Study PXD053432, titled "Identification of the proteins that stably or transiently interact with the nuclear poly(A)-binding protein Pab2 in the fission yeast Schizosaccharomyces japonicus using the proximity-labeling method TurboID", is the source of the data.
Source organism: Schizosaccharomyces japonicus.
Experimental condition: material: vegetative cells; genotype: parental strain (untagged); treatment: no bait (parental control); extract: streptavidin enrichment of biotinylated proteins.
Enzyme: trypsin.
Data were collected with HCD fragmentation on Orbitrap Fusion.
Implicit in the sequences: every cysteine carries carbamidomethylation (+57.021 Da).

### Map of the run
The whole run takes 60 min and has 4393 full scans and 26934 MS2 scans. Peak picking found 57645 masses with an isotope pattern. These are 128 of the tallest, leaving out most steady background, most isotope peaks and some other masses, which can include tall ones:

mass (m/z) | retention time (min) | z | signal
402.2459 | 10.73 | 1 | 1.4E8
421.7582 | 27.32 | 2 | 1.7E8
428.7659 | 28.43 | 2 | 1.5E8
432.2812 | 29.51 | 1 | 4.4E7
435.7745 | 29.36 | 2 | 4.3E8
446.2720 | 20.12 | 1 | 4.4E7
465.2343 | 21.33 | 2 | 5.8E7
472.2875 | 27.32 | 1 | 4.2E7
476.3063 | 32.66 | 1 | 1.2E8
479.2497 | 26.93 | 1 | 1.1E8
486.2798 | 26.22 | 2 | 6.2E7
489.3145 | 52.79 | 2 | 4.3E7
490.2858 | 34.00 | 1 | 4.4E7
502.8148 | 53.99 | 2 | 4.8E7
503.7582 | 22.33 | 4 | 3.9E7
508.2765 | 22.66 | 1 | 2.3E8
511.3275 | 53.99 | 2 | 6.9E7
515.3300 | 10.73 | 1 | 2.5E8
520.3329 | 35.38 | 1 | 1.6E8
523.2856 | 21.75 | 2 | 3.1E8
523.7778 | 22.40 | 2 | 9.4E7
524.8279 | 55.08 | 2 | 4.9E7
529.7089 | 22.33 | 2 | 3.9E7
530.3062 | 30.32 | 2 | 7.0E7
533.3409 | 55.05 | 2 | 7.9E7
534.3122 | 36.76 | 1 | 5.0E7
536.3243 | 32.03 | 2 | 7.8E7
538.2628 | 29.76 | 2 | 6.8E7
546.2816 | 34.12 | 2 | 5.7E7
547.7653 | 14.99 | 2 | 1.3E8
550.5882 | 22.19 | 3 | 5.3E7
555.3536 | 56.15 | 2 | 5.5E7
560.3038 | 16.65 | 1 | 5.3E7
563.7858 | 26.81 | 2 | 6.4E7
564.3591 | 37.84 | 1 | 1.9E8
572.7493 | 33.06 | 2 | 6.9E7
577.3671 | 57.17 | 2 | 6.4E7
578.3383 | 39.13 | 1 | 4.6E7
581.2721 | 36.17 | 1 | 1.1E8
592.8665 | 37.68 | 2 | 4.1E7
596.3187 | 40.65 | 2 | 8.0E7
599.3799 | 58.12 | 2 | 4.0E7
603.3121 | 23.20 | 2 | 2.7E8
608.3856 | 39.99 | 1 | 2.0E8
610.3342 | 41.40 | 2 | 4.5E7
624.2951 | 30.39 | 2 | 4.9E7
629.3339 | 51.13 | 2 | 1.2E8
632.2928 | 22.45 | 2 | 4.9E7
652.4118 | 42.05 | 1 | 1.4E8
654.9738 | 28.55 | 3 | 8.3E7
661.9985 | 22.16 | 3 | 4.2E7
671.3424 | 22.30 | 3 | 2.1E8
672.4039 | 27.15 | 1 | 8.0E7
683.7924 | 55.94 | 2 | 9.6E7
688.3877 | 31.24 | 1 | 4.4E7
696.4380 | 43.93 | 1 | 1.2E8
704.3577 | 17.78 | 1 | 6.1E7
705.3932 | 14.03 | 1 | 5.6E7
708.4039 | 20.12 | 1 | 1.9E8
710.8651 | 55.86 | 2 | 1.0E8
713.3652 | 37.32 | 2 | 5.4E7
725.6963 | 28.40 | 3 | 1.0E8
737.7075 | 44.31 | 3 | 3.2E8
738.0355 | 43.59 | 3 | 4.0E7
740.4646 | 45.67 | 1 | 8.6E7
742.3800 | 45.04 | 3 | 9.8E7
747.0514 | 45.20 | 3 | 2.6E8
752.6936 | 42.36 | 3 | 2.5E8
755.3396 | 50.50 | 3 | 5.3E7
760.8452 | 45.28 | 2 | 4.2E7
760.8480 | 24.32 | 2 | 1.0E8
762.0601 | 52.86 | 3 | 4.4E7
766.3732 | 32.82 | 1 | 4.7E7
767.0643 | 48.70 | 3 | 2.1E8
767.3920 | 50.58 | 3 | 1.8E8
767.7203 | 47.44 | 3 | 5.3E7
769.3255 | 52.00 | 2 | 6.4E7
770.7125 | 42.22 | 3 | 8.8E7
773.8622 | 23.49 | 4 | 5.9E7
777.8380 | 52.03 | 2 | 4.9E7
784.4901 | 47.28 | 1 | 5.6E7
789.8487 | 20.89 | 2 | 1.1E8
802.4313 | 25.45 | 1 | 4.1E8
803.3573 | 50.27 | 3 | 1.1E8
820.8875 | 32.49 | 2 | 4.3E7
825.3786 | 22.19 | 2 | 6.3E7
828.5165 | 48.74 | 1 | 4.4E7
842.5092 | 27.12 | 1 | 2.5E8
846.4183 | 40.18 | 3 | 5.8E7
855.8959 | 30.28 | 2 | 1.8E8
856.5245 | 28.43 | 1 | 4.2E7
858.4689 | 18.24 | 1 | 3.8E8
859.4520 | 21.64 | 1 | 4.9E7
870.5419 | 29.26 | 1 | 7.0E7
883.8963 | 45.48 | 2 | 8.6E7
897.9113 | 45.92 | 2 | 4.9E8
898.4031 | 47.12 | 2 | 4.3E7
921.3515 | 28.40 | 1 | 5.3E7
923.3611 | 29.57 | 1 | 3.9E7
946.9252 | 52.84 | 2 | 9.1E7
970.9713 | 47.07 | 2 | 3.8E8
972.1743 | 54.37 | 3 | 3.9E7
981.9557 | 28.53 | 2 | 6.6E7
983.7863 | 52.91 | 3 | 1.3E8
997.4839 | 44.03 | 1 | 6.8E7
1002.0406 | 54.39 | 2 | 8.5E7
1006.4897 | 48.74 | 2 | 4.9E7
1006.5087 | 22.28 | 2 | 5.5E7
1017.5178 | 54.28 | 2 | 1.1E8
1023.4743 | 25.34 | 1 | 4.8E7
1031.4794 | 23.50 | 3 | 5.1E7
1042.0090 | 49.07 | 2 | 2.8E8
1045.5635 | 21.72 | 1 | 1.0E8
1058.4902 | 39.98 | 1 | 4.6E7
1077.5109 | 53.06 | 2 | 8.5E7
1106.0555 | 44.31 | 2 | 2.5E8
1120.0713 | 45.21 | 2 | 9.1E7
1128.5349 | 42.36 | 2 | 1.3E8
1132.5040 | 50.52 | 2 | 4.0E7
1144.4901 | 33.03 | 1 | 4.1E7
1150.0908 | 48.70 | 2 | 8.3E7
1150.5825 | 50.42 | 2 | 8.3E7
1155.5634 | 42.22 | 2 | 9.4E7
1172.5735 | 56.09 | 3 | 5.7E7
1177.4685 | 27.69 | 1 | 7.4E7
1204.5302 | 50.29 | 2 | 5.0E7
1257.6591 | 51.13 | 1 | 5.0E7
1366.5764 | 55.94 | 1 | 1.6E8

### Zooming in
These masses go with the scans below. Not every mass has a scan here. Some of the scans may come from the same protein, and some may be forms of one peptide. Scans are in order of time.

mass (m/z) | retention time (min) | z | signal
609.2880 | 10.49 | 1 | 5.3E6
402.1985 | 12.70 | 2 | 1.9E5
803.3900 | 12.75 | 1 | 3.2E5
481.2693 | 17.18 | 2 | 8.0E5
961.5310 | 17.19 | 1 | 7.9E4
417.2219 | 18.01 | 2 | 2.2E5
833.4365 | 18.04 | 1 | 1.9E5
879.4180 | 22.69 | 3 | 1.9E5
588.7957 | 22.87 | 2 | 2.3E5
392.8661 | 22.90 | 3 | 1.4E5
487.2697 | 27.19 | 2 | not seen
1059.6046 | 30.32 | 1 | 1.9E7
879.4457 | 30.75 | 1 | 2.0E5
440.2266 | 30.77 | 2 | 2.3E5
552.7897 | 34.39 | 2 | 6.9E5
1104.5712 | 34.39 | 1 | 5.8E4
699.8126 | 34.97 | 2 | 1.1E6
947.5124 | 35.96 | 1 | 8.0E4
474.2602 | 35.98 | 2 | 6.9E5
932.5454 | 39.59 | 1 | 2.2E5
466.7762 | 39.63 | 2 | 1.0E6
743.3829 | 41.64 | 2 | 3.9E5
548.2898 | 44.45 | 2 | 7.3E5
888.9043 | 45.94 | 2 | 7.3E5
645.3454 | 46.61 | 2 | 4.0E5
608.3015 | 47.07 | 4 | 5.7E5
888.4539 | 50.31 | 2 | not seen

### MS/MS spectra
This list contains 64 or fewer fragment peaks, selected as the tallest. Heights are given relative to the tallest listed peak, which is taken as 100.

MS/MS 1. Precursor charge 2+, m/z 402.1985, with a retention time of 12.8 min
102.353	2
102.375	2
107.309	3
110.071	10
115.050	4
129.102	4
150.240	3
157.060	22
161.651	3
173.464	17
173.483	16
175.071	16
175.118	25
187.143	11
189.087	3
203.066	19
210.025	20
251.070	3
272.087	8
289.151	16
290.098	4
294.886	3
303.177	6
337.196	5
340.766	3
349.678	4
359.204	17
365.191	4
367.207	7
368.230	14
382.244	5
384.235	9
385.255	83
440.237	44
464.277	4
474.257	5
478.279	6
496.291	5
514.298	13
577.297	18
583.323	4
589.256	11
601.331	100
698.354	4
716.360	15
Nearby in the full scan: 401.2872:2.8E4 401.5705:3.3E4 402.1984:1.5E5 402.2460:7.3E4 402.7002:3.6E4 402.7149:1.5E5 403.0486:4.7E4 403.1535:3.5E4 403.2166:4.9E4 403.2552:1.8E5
Marked peaks: 175.118 is y(1) | 385.255 is y(3) | 514.298 is y(4) | 601.331 is y(5) | 716.360 is y(6) | 203.066 is b(2) | 290.098 is b(3) | 368.230 is y(3)-NH3 | 496.291 is y(4)-H2O | 583.323 is y(5)-H2O | 698.354 is y(6)-H2O | 349.678 is y(6)-H2O(2+) | 272.087 is b(3)-H2O | 175.071 is a(2)
Likeliest peptide: SDSEPLR - confident
From: Acetyl-CoA/biotin carboxylase (cut6, B6K3W9)

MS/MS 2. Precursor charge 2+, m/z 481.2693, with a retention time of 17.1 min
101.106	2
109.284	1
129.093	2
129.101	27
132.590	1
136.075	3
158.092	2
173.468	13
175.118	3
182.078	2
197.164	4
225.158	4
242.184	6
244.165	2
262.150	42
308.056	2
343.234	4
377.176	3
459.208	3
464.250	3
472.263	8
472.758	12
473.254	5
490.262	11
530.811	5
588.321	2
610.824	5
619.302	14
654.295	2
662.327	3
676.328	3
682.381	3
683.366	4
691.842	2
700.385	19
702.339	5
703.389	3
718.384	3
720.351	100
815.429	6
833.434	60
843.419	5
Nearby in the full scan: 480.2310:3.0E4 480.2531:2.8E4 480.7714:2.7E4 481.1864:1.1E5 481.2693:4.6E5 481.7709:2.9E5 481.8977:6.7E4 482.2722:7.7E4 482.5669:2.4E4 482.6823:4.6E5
Marked peaks: 175.118 is y(1) | 262.150 is y(2) | 377.176 is y(3) | 490.262 is y(4) | 619.302 is y(5) | 720.351 is y(6) | 833.434 is y(7) | 242.184 is b(2) | 343.234 is b(3) | 700.385 is b(6) | 158.092 is y(1)-NH3 | 702.339 is y(6)-H2O | 815.429 is y(7)-H2O | 225.158 is b(2)-NH3 | 682.381 is b(6)-H2O | 101.106 is a(1) | 472.263 is parent-H2O(2+) | 472.758 is parent-NH3(2+) | 459.208 is internal-TELD
Likeliest peptide: KLTELDSR - confident
From: Acetyl-CoA/biotin carboxylase (cut6, B6K3W9)

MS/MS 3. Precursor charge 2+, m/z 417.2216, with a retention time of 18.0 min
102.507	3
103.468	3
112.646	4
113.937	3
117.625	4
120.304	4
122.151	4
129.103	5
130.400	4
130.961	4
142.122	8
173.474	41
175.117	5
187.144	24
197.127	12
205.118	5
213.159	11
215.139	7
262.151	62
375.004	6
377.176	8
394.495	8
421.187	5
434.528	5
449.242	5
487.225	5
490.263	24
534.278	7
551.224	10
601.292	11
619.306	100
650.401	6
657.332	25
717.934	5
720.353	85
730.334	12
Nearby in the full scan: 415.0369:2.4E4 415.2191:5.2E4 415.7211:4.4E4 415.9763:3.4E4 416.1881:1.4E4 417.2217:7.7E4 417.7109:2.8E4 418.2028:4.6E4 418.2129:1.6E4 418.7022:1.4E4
Relative to scan 2, this peptide measures about 128.10 Da lighter. The peaks in common include scan 2's y(1), y(2), y(3), y(4), y(5) and y(6). Moved by the same mass: scan 2's b(3) to 215.139 (b(2) here).
Marked peaks: 175.117 is y(1) | 262.151 is y(2) | 377.176 is y(3) | 490.263 is y(4) | 619.306 is y(5) | 720.353 is y(6) | 215.139 is b(2) | 601.292 is y(5)-H2O | 197.127 is b(2)-H2O | 187.144 is a(2)
Likeliest peptide: LTELDSR - confident
From: Acetyl-CoA/biotin carboxylase (cut6, B6K3W9)

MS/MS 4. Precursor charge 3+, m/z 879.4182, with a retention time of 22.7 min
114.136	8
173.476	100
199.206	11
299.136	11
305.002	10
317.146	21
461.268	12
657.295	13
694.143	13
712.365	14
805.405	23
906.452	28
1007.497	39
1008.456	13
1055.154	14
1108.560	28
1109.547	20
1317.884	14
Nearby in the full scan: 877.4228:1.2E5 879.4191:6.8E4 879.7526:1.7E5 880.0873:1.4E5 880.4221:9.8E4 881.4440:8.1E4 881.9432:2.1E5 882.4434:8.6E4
Marked peaks: 461.268 is y(4) | 805.405 is y(7) | 906.452 is y(8) | 1007.497 is y(9) | 1108.560 is y(10) | 317.146 is b(4) | 712.365 is b(9) | 299.136 is b(4)-H2O
Likeliest peptide: ASGTPGLGATNNNSASQTTTSQETVNK - probable
From: Acetyl-CoA/biotin carboxylase (cut6, B6K3W9)

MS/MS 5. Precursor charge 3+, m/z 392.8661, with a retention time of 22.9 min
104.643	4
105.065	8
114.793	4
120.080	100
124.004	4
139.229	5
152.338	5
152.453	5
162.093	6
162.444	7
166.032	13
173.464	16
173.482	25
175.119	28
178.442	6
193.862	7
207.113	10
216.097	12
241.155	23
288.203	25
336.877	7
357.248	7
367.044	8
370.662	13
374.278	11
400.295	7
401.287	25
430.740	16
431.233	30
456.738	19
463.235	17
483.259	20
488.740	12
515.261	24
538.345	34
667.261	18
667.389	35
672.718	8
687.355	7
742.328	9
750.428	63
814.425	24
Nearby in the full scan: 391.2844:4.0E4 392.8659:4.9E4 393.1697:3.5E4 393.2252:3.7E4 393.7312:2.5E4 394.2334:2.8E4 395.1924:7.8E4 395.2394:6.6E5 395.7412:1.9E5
Marked peaks: 175.119 is y(1) | 288.203 is y(2) | 401.287 is y(3) | 538.345 is y(4) | 667.389 is y(5) | 814.425 is y(6) | 515.261 is y(8)(2+) | 750.428 is y(6)-CH4SO | 463.235 is y(7)-NH3(2+) | 483.259 is y(8)-CH4SO(2+) | 207.113 is a(2) | 216.097 is internal-SQ | 120.080 is immonium F
Likeliest peptide: FSQM(+15.99)EHILR - confident
From: Acetyl-CoA/biotin carboxylase (cut6, B6K3W9)

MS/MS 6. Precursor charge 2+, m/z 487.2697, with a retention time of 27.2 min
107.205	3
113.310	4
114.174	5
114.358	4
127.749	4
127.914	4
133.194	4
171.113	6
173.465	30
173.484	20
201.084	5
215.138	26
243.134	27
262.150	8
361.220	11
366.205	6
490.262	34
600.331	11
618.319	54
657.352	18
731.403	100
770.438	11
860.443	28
Marked peaks: 262.150 is y(2) | 361.220 is y(3) | 490.262 is y(4) | 618.319 is y(5) | 731.403 is y(6) | 366.205 is y(6)(2+) | 860.443 is y(7) | 243.134 is b(2) | 215.138 is a(2)
Likeliest peptide: LELQEVSR - confident
From: Acetyl-CoA/biotin carboxylase (cut6, B6K3W9)

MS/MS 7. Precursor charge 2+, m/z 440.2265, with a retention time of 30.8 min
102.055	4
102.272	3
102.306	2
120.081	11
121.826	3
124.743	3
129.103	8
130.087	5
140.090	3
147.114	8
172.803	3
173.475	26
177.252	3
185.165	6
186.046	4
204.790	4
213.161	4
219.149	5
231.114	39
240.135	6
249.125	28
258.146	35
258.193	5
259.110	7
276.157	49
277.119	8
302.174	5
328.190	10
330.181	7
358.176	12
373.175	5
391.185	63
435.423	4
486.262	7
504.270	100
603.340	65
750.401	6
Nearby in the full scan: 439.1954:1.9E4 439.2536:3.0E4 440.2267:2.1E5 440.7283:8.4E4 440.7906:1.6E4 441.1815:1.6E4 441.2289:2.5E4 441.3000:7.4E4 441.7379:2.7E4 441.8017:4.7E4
Marked peaks: 147.114 is y(1) | 276.157 is y(2) | 391.185 is y(3) | 504.270 is y(4) | 603.340 is y(5) | 302.174 is y(5)(2+) | 750.401 is y(6) | 277.119 is b(2) | 129.103 is y(1)-H2O | 130.087 is y(1)-NH3 | 258.146 is y(2)-H2O | 373.175 is y(3)-H2O | 486.262 is y(4)-H2O | 259.110 is b(2)-H2O | 358.176 is b(3)-H2O | 102.055 is a(1) | 249.125 is a(2) | 185.165 is internal-VL-CO | 213.161 is internal-VL | 328.190 is internal-VLD | 120.081 is immonium F
Likeliest peptide: EFVLDEK - confident
From: Acetyl-CoA/biotin carboxylase (cut6, B6K3W9)

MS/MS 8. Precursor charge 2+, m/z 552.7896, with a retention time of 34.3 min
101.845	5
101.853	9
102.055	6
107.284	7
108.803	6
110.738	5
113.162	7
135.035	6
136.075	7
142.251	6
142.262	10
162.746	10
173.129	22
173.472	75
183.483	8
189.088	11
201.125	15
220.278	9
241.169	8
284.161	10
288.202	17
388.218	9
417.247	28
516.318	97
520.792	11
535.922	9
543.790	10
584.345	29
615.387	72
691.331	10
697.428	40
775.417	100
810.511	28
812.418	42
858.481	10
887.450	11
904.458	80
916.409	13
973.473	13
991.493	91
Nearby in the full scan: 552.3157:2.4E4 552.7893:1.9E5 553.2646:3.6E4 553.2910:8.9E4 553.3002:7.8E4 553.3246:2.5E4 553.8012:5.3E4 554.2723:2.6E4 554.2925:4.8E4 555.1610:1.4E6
Marked peaks: 288.202 is y(2) | 417.247 is y(3) | 516.318 is y(4) | 615.387 is y(5) | 775.417 is y(6) | 904.458 is y(7) | 991.493 is y(8) | 201.125 is b(2) | 973.473 is y(8)-H2O | 173.129 is a(2) | 543.790 is parent-H2O(2+) | 102.055 is immonium E
Likeliest peptide: LSECVVELR - confident
From: Acetyl-CoA/biotin carboxylase (cut6, B6K3W9)

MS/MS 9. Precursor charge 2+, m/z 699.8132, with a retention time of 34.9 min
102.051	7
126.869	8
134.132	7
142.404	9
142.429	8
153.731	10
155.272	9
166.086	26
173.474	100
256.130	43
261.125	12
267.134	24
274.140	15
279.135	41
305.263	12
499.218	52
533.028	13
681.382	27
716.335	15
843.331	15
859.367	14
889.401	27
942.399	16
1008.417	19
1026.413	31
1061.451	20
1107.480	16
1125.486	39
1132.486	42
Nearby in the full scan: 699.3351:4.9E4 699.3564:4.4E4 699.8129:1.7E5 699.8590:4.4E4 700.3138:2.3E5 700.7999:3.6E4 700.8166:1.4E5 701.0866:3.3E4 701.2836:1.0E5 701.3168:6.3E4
Marked peaks: 166.086 is y(1) | 267.134 is y(2) | 1026.413 is y(9) | 1125.486 is y(10) | 274.140 is b(3) | 889.401 is b(8) | 1061.451 is b(10) | 1132.486 is b(11) | 1107.480 is y(10)-H2O | 256.130 is b(3)-H2O
Likeliest peptide: SSVVESHYGDATF - confident
From: Acetyl-CoA/biotin carboxylase (cut6, B6K3W9)

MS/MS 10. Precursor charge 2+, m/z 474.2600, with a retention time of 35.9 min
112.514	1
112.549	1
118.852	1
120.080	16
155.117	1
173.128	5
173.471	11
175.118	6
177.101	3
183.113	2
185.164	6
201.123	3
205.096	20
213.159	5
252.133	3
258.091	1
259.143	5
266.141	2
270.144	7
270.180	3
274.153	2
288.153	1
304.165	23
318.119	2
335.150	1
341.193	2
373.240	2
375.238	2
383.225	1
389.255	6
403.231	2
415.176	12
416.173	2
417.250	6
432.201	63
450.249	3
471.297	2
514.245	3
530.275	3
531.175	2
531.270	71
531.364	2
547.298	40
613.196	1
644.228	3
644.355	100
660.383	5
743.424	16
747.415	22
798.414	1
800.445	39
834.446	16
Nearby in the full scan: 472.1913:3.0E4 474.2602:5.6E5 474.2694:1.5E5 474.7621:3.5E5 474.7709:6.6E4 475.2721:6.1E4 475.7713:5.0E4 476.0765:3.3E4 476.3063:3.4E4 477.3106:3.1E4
Marked peaks: 175.118 is y(1) | 335.150 is y(2) | 432.201 is y(3) | 531.270 is y(4) | 266.141 is y(4)(2+) | 644.355 is y(5) | 743.424 is y(6) | 800.445 is y(7) | 205.096 is b(2) | 304.165 is b(3) | 417.250 is b(4) | 318.119 is y(2)-NH3 | 415.176 is y(3)-NH3 | 514.245 is y(4)-NH3 | 177.101 is a(2) | 389.255 is a(4) | 185.164 is internal-VI-CO | 213.159 is internal-VI | 258.091 is internal-PC | 270.180 is internal-GVI | 120.080 is immonium F
Likeliest peptide: FGVIVPCR - confident
From: Acetyl-CoA/biotin carboxylase (cut6, B6K3W9)
Probably co-isolated: LSSLPFQR, charge 2, m/z 474.27; its peaks: 201.123 is b(2) | 288.153 is b(3) | 450.249 is y(3) | 547.298 is y(4) | 660.383 is y(5) | 747.415 is y(6) | 834.446 is y(7)

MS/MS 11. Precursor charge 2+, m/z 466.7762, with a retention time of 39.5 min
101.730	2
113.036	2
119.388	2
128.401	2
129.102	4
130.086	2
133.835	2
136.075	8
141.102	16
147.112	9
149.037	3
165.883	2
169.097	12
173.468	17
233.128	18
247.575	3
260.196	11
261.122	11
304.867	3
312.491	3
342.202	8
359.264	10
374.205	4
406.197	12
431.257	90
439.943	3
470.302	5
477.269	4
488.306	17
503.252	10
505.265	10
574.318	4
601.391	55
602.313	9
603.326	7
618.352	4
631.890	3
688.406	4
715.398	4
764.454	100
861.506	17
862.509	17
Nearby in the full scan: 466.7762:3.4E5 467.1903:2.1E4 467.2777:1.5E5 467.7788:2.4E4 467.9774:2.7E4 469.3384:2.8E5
Marked peaks: 147.112 is y(1) | 260.196 is y(2) | 359.264 is y(3) | 488.306 is y(4) | 601.391 is y(5) | 764.454 is y(6) | 861.506 is y(7) | 431.257 is y(7)(2+) | 169.097 is b(2) | 129.102 is y(1)-H2O | 130.086 is y(1)-NH3 | 141.102 is a(2) | 233.128 is internal-PY-CO | 261.122 is internal-PY | 342.202 is internal-LEV | 374.205 is internal-PYL | 406.197 is internal-YLE | 503.252 is internal-PYLE | 505.265 is internal-YLEV | 602.313 is internal-PYLEV | 715.398 is internal-PYLEVL | 136.075 is immonium Y | 862.509 is y(7) iso1
Likeliest peptide: APYLEVLK - confident
From: Acetyl-CoA/biotin carboxylase (cut6, B6K3W9)

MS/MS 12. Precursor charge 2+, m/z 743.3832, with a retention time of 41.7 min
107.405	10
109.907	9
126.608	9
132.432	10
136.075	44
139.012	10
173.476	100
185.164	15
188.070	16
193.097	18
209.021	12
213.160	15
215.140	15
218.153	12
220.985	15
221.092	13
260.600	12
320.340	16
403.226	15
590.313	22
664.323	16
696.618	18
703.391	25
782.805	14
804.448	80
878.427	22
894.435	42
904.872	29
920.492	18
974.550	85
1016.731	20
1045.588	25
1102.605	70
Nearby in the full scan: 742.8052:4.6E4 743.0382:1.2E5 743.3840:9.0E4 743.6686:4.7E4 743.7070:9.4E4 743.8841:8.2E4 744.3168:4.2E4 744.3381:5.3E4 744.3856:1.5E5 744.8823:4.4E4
Marked peaks: 590.313 is y(5) | 703.391 is y(6) | 804.448 is y(7) | 974.550 is y(9) | 1045.588 is y(10) | 1102.605 is y(11) | 221.092 is b(2) | 193.097 is a(2) | 215.140 is internal-LT | 136.075 is immonium Y
Likeliest peptide: GYYGAGLTLENTVK - confident
From: Acetyl-CoA/biotin carboxylase (cut6, B6K3W9)

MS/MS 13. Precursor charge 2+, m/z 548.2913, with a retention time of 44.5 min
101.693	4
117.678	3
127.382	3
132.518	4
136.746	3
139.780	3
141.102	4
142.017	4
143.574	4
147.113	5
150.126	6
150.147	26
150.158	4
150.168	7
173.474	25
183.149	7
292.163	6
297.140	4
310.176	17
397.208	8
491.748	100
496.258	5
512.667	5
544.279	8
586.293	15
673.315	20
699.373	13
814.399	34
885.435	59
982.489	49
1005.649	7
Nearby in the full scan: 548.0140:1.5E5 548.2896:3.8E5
Marked peaks: 147.113 is y(1) | 310.176 is y(2) | 586.293 is y(4) | 699.373 is y(5) | 814.399 is y(6) | 885.435 is y(7) | 982.489 is y(8) | 491.748 is y(8)(2+) | 397.208 is b(4) | 292.163 is y(2)-H2O | 183.149 is a(2) | 544.279 is internal-PADIF | 673.315 is internal-PADIFE
Likeliest peptide: IPADIFEYK - confident
From: Acetyl-CoA/biotin carboxylase (cut6, B6K3W9)

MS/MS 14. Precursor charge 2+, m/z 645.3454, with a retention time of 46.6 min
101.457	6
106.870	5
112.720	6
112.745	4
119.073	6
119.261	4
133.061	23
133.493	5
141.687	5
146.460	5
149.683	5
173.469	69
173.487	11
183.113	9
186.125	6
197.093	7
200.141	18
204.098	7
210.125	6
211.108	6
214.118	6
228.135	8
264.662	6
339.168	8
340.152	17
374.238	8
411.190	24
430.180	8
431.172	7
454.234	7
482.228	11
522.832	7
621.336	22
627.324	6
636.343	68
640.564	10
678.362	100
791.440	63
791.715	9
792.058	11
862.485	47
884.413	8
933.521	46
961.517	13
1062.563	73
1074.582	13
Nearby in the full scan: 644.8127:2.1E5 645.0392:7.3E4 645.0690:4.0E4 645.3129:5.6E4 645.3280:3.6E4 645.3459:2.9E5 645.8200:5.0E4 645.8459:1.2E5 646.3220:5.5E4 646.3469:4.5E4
Marked peaks: 621.336 is y(5) | 678.362 is y(6) | 791.440 is y(7) | 862.485 is y(8) | 933.521 is y(9) | 1062.563 is y(10) | 228.135 is b(2) | 210.125 is b(2)-H2O | 211.108 is b(2)-NH3 | 339.168 is b(3)-H2O | 340.152 is b(3)-NH3 | 411.190 is b(4)-NH3 | 482.228 is b(5)-NH3 | 200.141 is a(2) | 636.343 is parent-H2O(2+)
Likeliest peptide: QVEAALGGFLER - confident
From: Acetyl-CoA/biotin carboxylase (cut6, B6K3W9)

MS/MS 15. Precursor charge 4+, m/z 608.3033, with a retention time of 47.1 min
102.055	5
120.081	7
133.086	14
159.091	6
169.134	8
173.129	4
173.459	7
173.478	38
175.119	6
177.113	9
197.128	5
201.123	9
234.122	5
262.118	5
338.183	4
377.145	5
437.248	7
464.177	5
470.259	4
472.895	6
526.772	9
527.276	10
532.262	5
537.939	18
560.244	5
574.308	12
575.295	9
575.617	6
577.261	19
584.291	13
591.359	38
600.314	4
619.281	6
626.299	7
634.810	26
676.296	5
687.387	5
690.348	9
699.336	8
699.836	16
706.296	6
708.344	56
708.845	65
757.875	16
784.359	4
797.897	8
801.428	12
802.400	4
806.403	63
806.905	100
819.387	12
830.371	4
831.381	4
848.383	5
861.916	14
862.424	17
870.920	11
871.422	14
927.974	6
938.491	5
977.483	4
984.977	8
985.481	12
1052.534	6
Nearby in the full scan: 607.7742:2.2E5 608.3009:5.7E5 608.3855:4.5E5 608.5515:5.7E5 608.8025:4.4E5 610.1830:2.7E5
Marked peaks: 175.119 is y(1) | 338.183 is y(2) | 437.248 is y(3) | 574.308 is y(4) | 687.387 is y(5) | 801.428 is y(6) | 938.491 is y(7) | 1052.534 is y(8) | 526.772 is y(8)(2+) | 584.291 is y(9)(2+) | 634.810 is y(10)(2+) | 708.344 is y(11)(2+) | 757.875 is y(12)(2+) | 806.403 is y(13)(2+) | 537.939 is y(13)(3+) | 870.920 is y(14)(2+) | 984.977 is y(16)(2+) | 201.123 is b(2) | 577.261 is b(5) | 690.348 is b(6) | 819.387 is b(7) | 626.299 is y(10)-NH3(2+) | 699.336 is y(11)-H2O(2+) | 699.836 is y(11)-NH3(2+) | 797.897 is y(13)-NH3(2+) | 861.916 is y(14)-H2O(2+) | 862.424 is y(14)-NH3(2+) | 173.129 is a(2) | 169.134 is internal-PV-CO | 197.128 is internal-PV | 234.122 is internal-NF-CO | 262.118 is internal-NF | 377.145 is internal-NFD | 464.177 is internal-SNFD | 102.055 is immonium E | 120.081 is immonium F | 527.276 is y(8)(2+) iso1 | 708.845 is y(11)(2+) iso1 | 806.905 is y(13)(2+) iso1 | 871.422 is y(14)(2+) iso1 | 985.481 is y(16)(2+) iso1
Likeliest peptide: LSNFDIEPVFTDNHNIHVYR - confident
From: Acetyl-CoA/biotin carboxylase (cut6, B6K3W9)

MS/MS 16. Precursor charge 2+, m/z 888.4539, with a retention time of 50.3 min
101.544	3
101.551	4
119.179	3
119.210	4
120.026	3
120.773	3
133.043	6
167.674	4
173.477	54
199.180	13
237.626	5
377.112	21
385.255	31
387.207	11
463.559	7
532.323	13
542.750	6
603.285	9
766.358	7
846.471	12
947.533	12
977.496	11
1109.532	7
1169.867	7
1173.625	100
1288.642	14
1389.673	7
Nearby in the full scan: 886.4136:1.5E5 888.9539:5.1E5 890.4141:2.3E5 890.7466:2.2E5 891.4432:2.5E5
Marked peaks: 385.255 is y(3) | 532.323 is y(4) | 846.471 is y(7) | 947.533 is y(8) | 1173.625 is y(10) | 1288.642 is y(11) | 1389.673 is y(12) | 387.207 is b(3) | 603.285 is b(5) | 766.358 is y(13)-H2O(2+) | 199.180 is a(2) | 377.112 is internal-CTD | 133.043 is immonium C(cam)
Likeliest peptide: IICTDPETNSLFPLR - confident
From: Acetyl-CoA/biotin carboxylase (cut6, B6K3W9)

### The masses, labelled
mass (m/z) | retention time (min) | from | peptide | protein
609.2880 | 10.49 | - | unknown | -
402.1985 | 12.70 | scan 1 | SDSEPLR | cut6
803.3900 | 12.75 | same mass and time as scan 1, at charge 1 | SDSEPLR | cut6
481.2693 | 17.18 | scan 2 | KLTELDSR | cut6
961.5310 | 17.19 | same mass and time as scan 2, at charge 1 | KLTELDSR | cut6
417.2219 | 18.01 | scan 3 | LTELDSR | cut6
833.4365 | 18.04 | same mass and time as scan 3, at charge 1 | LTELDSR | cut6
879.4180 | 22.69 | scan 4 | ASGTPGLGATNNNSASQTTTSQETVNK | cut6
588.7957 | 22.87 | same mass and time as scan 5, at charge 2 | FSQM(+15.99)EHILR | cut6
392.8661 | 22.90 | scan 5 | FSQM(+15.99)EHILR | cut6
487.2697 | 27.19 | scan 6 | LELQEVSR | cut6
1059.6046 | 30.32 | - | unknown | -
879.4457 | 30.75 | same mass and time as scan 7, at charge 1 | EFVLDEK | cut6
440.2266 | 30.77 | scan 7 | EFVLDEK | cut6
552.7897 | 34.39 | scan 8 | LSECVVELR | cut6
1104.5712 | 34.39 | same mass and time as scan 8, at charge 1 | LSECVVELR | cut6
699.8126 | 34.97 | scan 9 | SSVVESHYGDATF | cut6
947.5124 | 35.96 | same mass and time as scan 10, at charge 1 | FGVIVPCR | cut6
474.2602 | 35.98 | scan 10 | FGVIVPCR | cut6
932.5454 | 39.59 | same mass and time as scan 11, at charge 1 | APYLEVLK | cut6
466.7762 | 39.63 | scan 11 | APYLEVLK | cut6
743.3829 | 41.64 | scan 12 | GYYGAGLTLENTVK | cut6
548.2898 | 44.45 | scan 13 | IPADIFEYK | cut6
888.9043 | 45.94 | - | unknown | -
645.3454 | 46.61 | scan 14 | QVEAALGGFLER | cut6
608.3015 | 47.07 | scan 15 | LSNFDIEPVFTDNHNIHVYR | cut6
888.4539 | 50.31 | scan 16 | IICTDPETNSLFPLR | cut6

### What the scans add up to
- Scans 1, 2, 3, 4, 5, 6, 7, 8, 9, 10, 11, 12, 13, 14, 15 and 16: 16 peptides of Acetyl-CoA/biotin carboxylase (cut6, B6K3W9). These scans cover residues 1035-1042, 1067-1088, 1092-1099, 1163-1189, 1204-1218, 1239-1252, 1281-1289, 1356-1375, 1450-1461, 1478-1492 and 1584-1607 of its 2289 residues.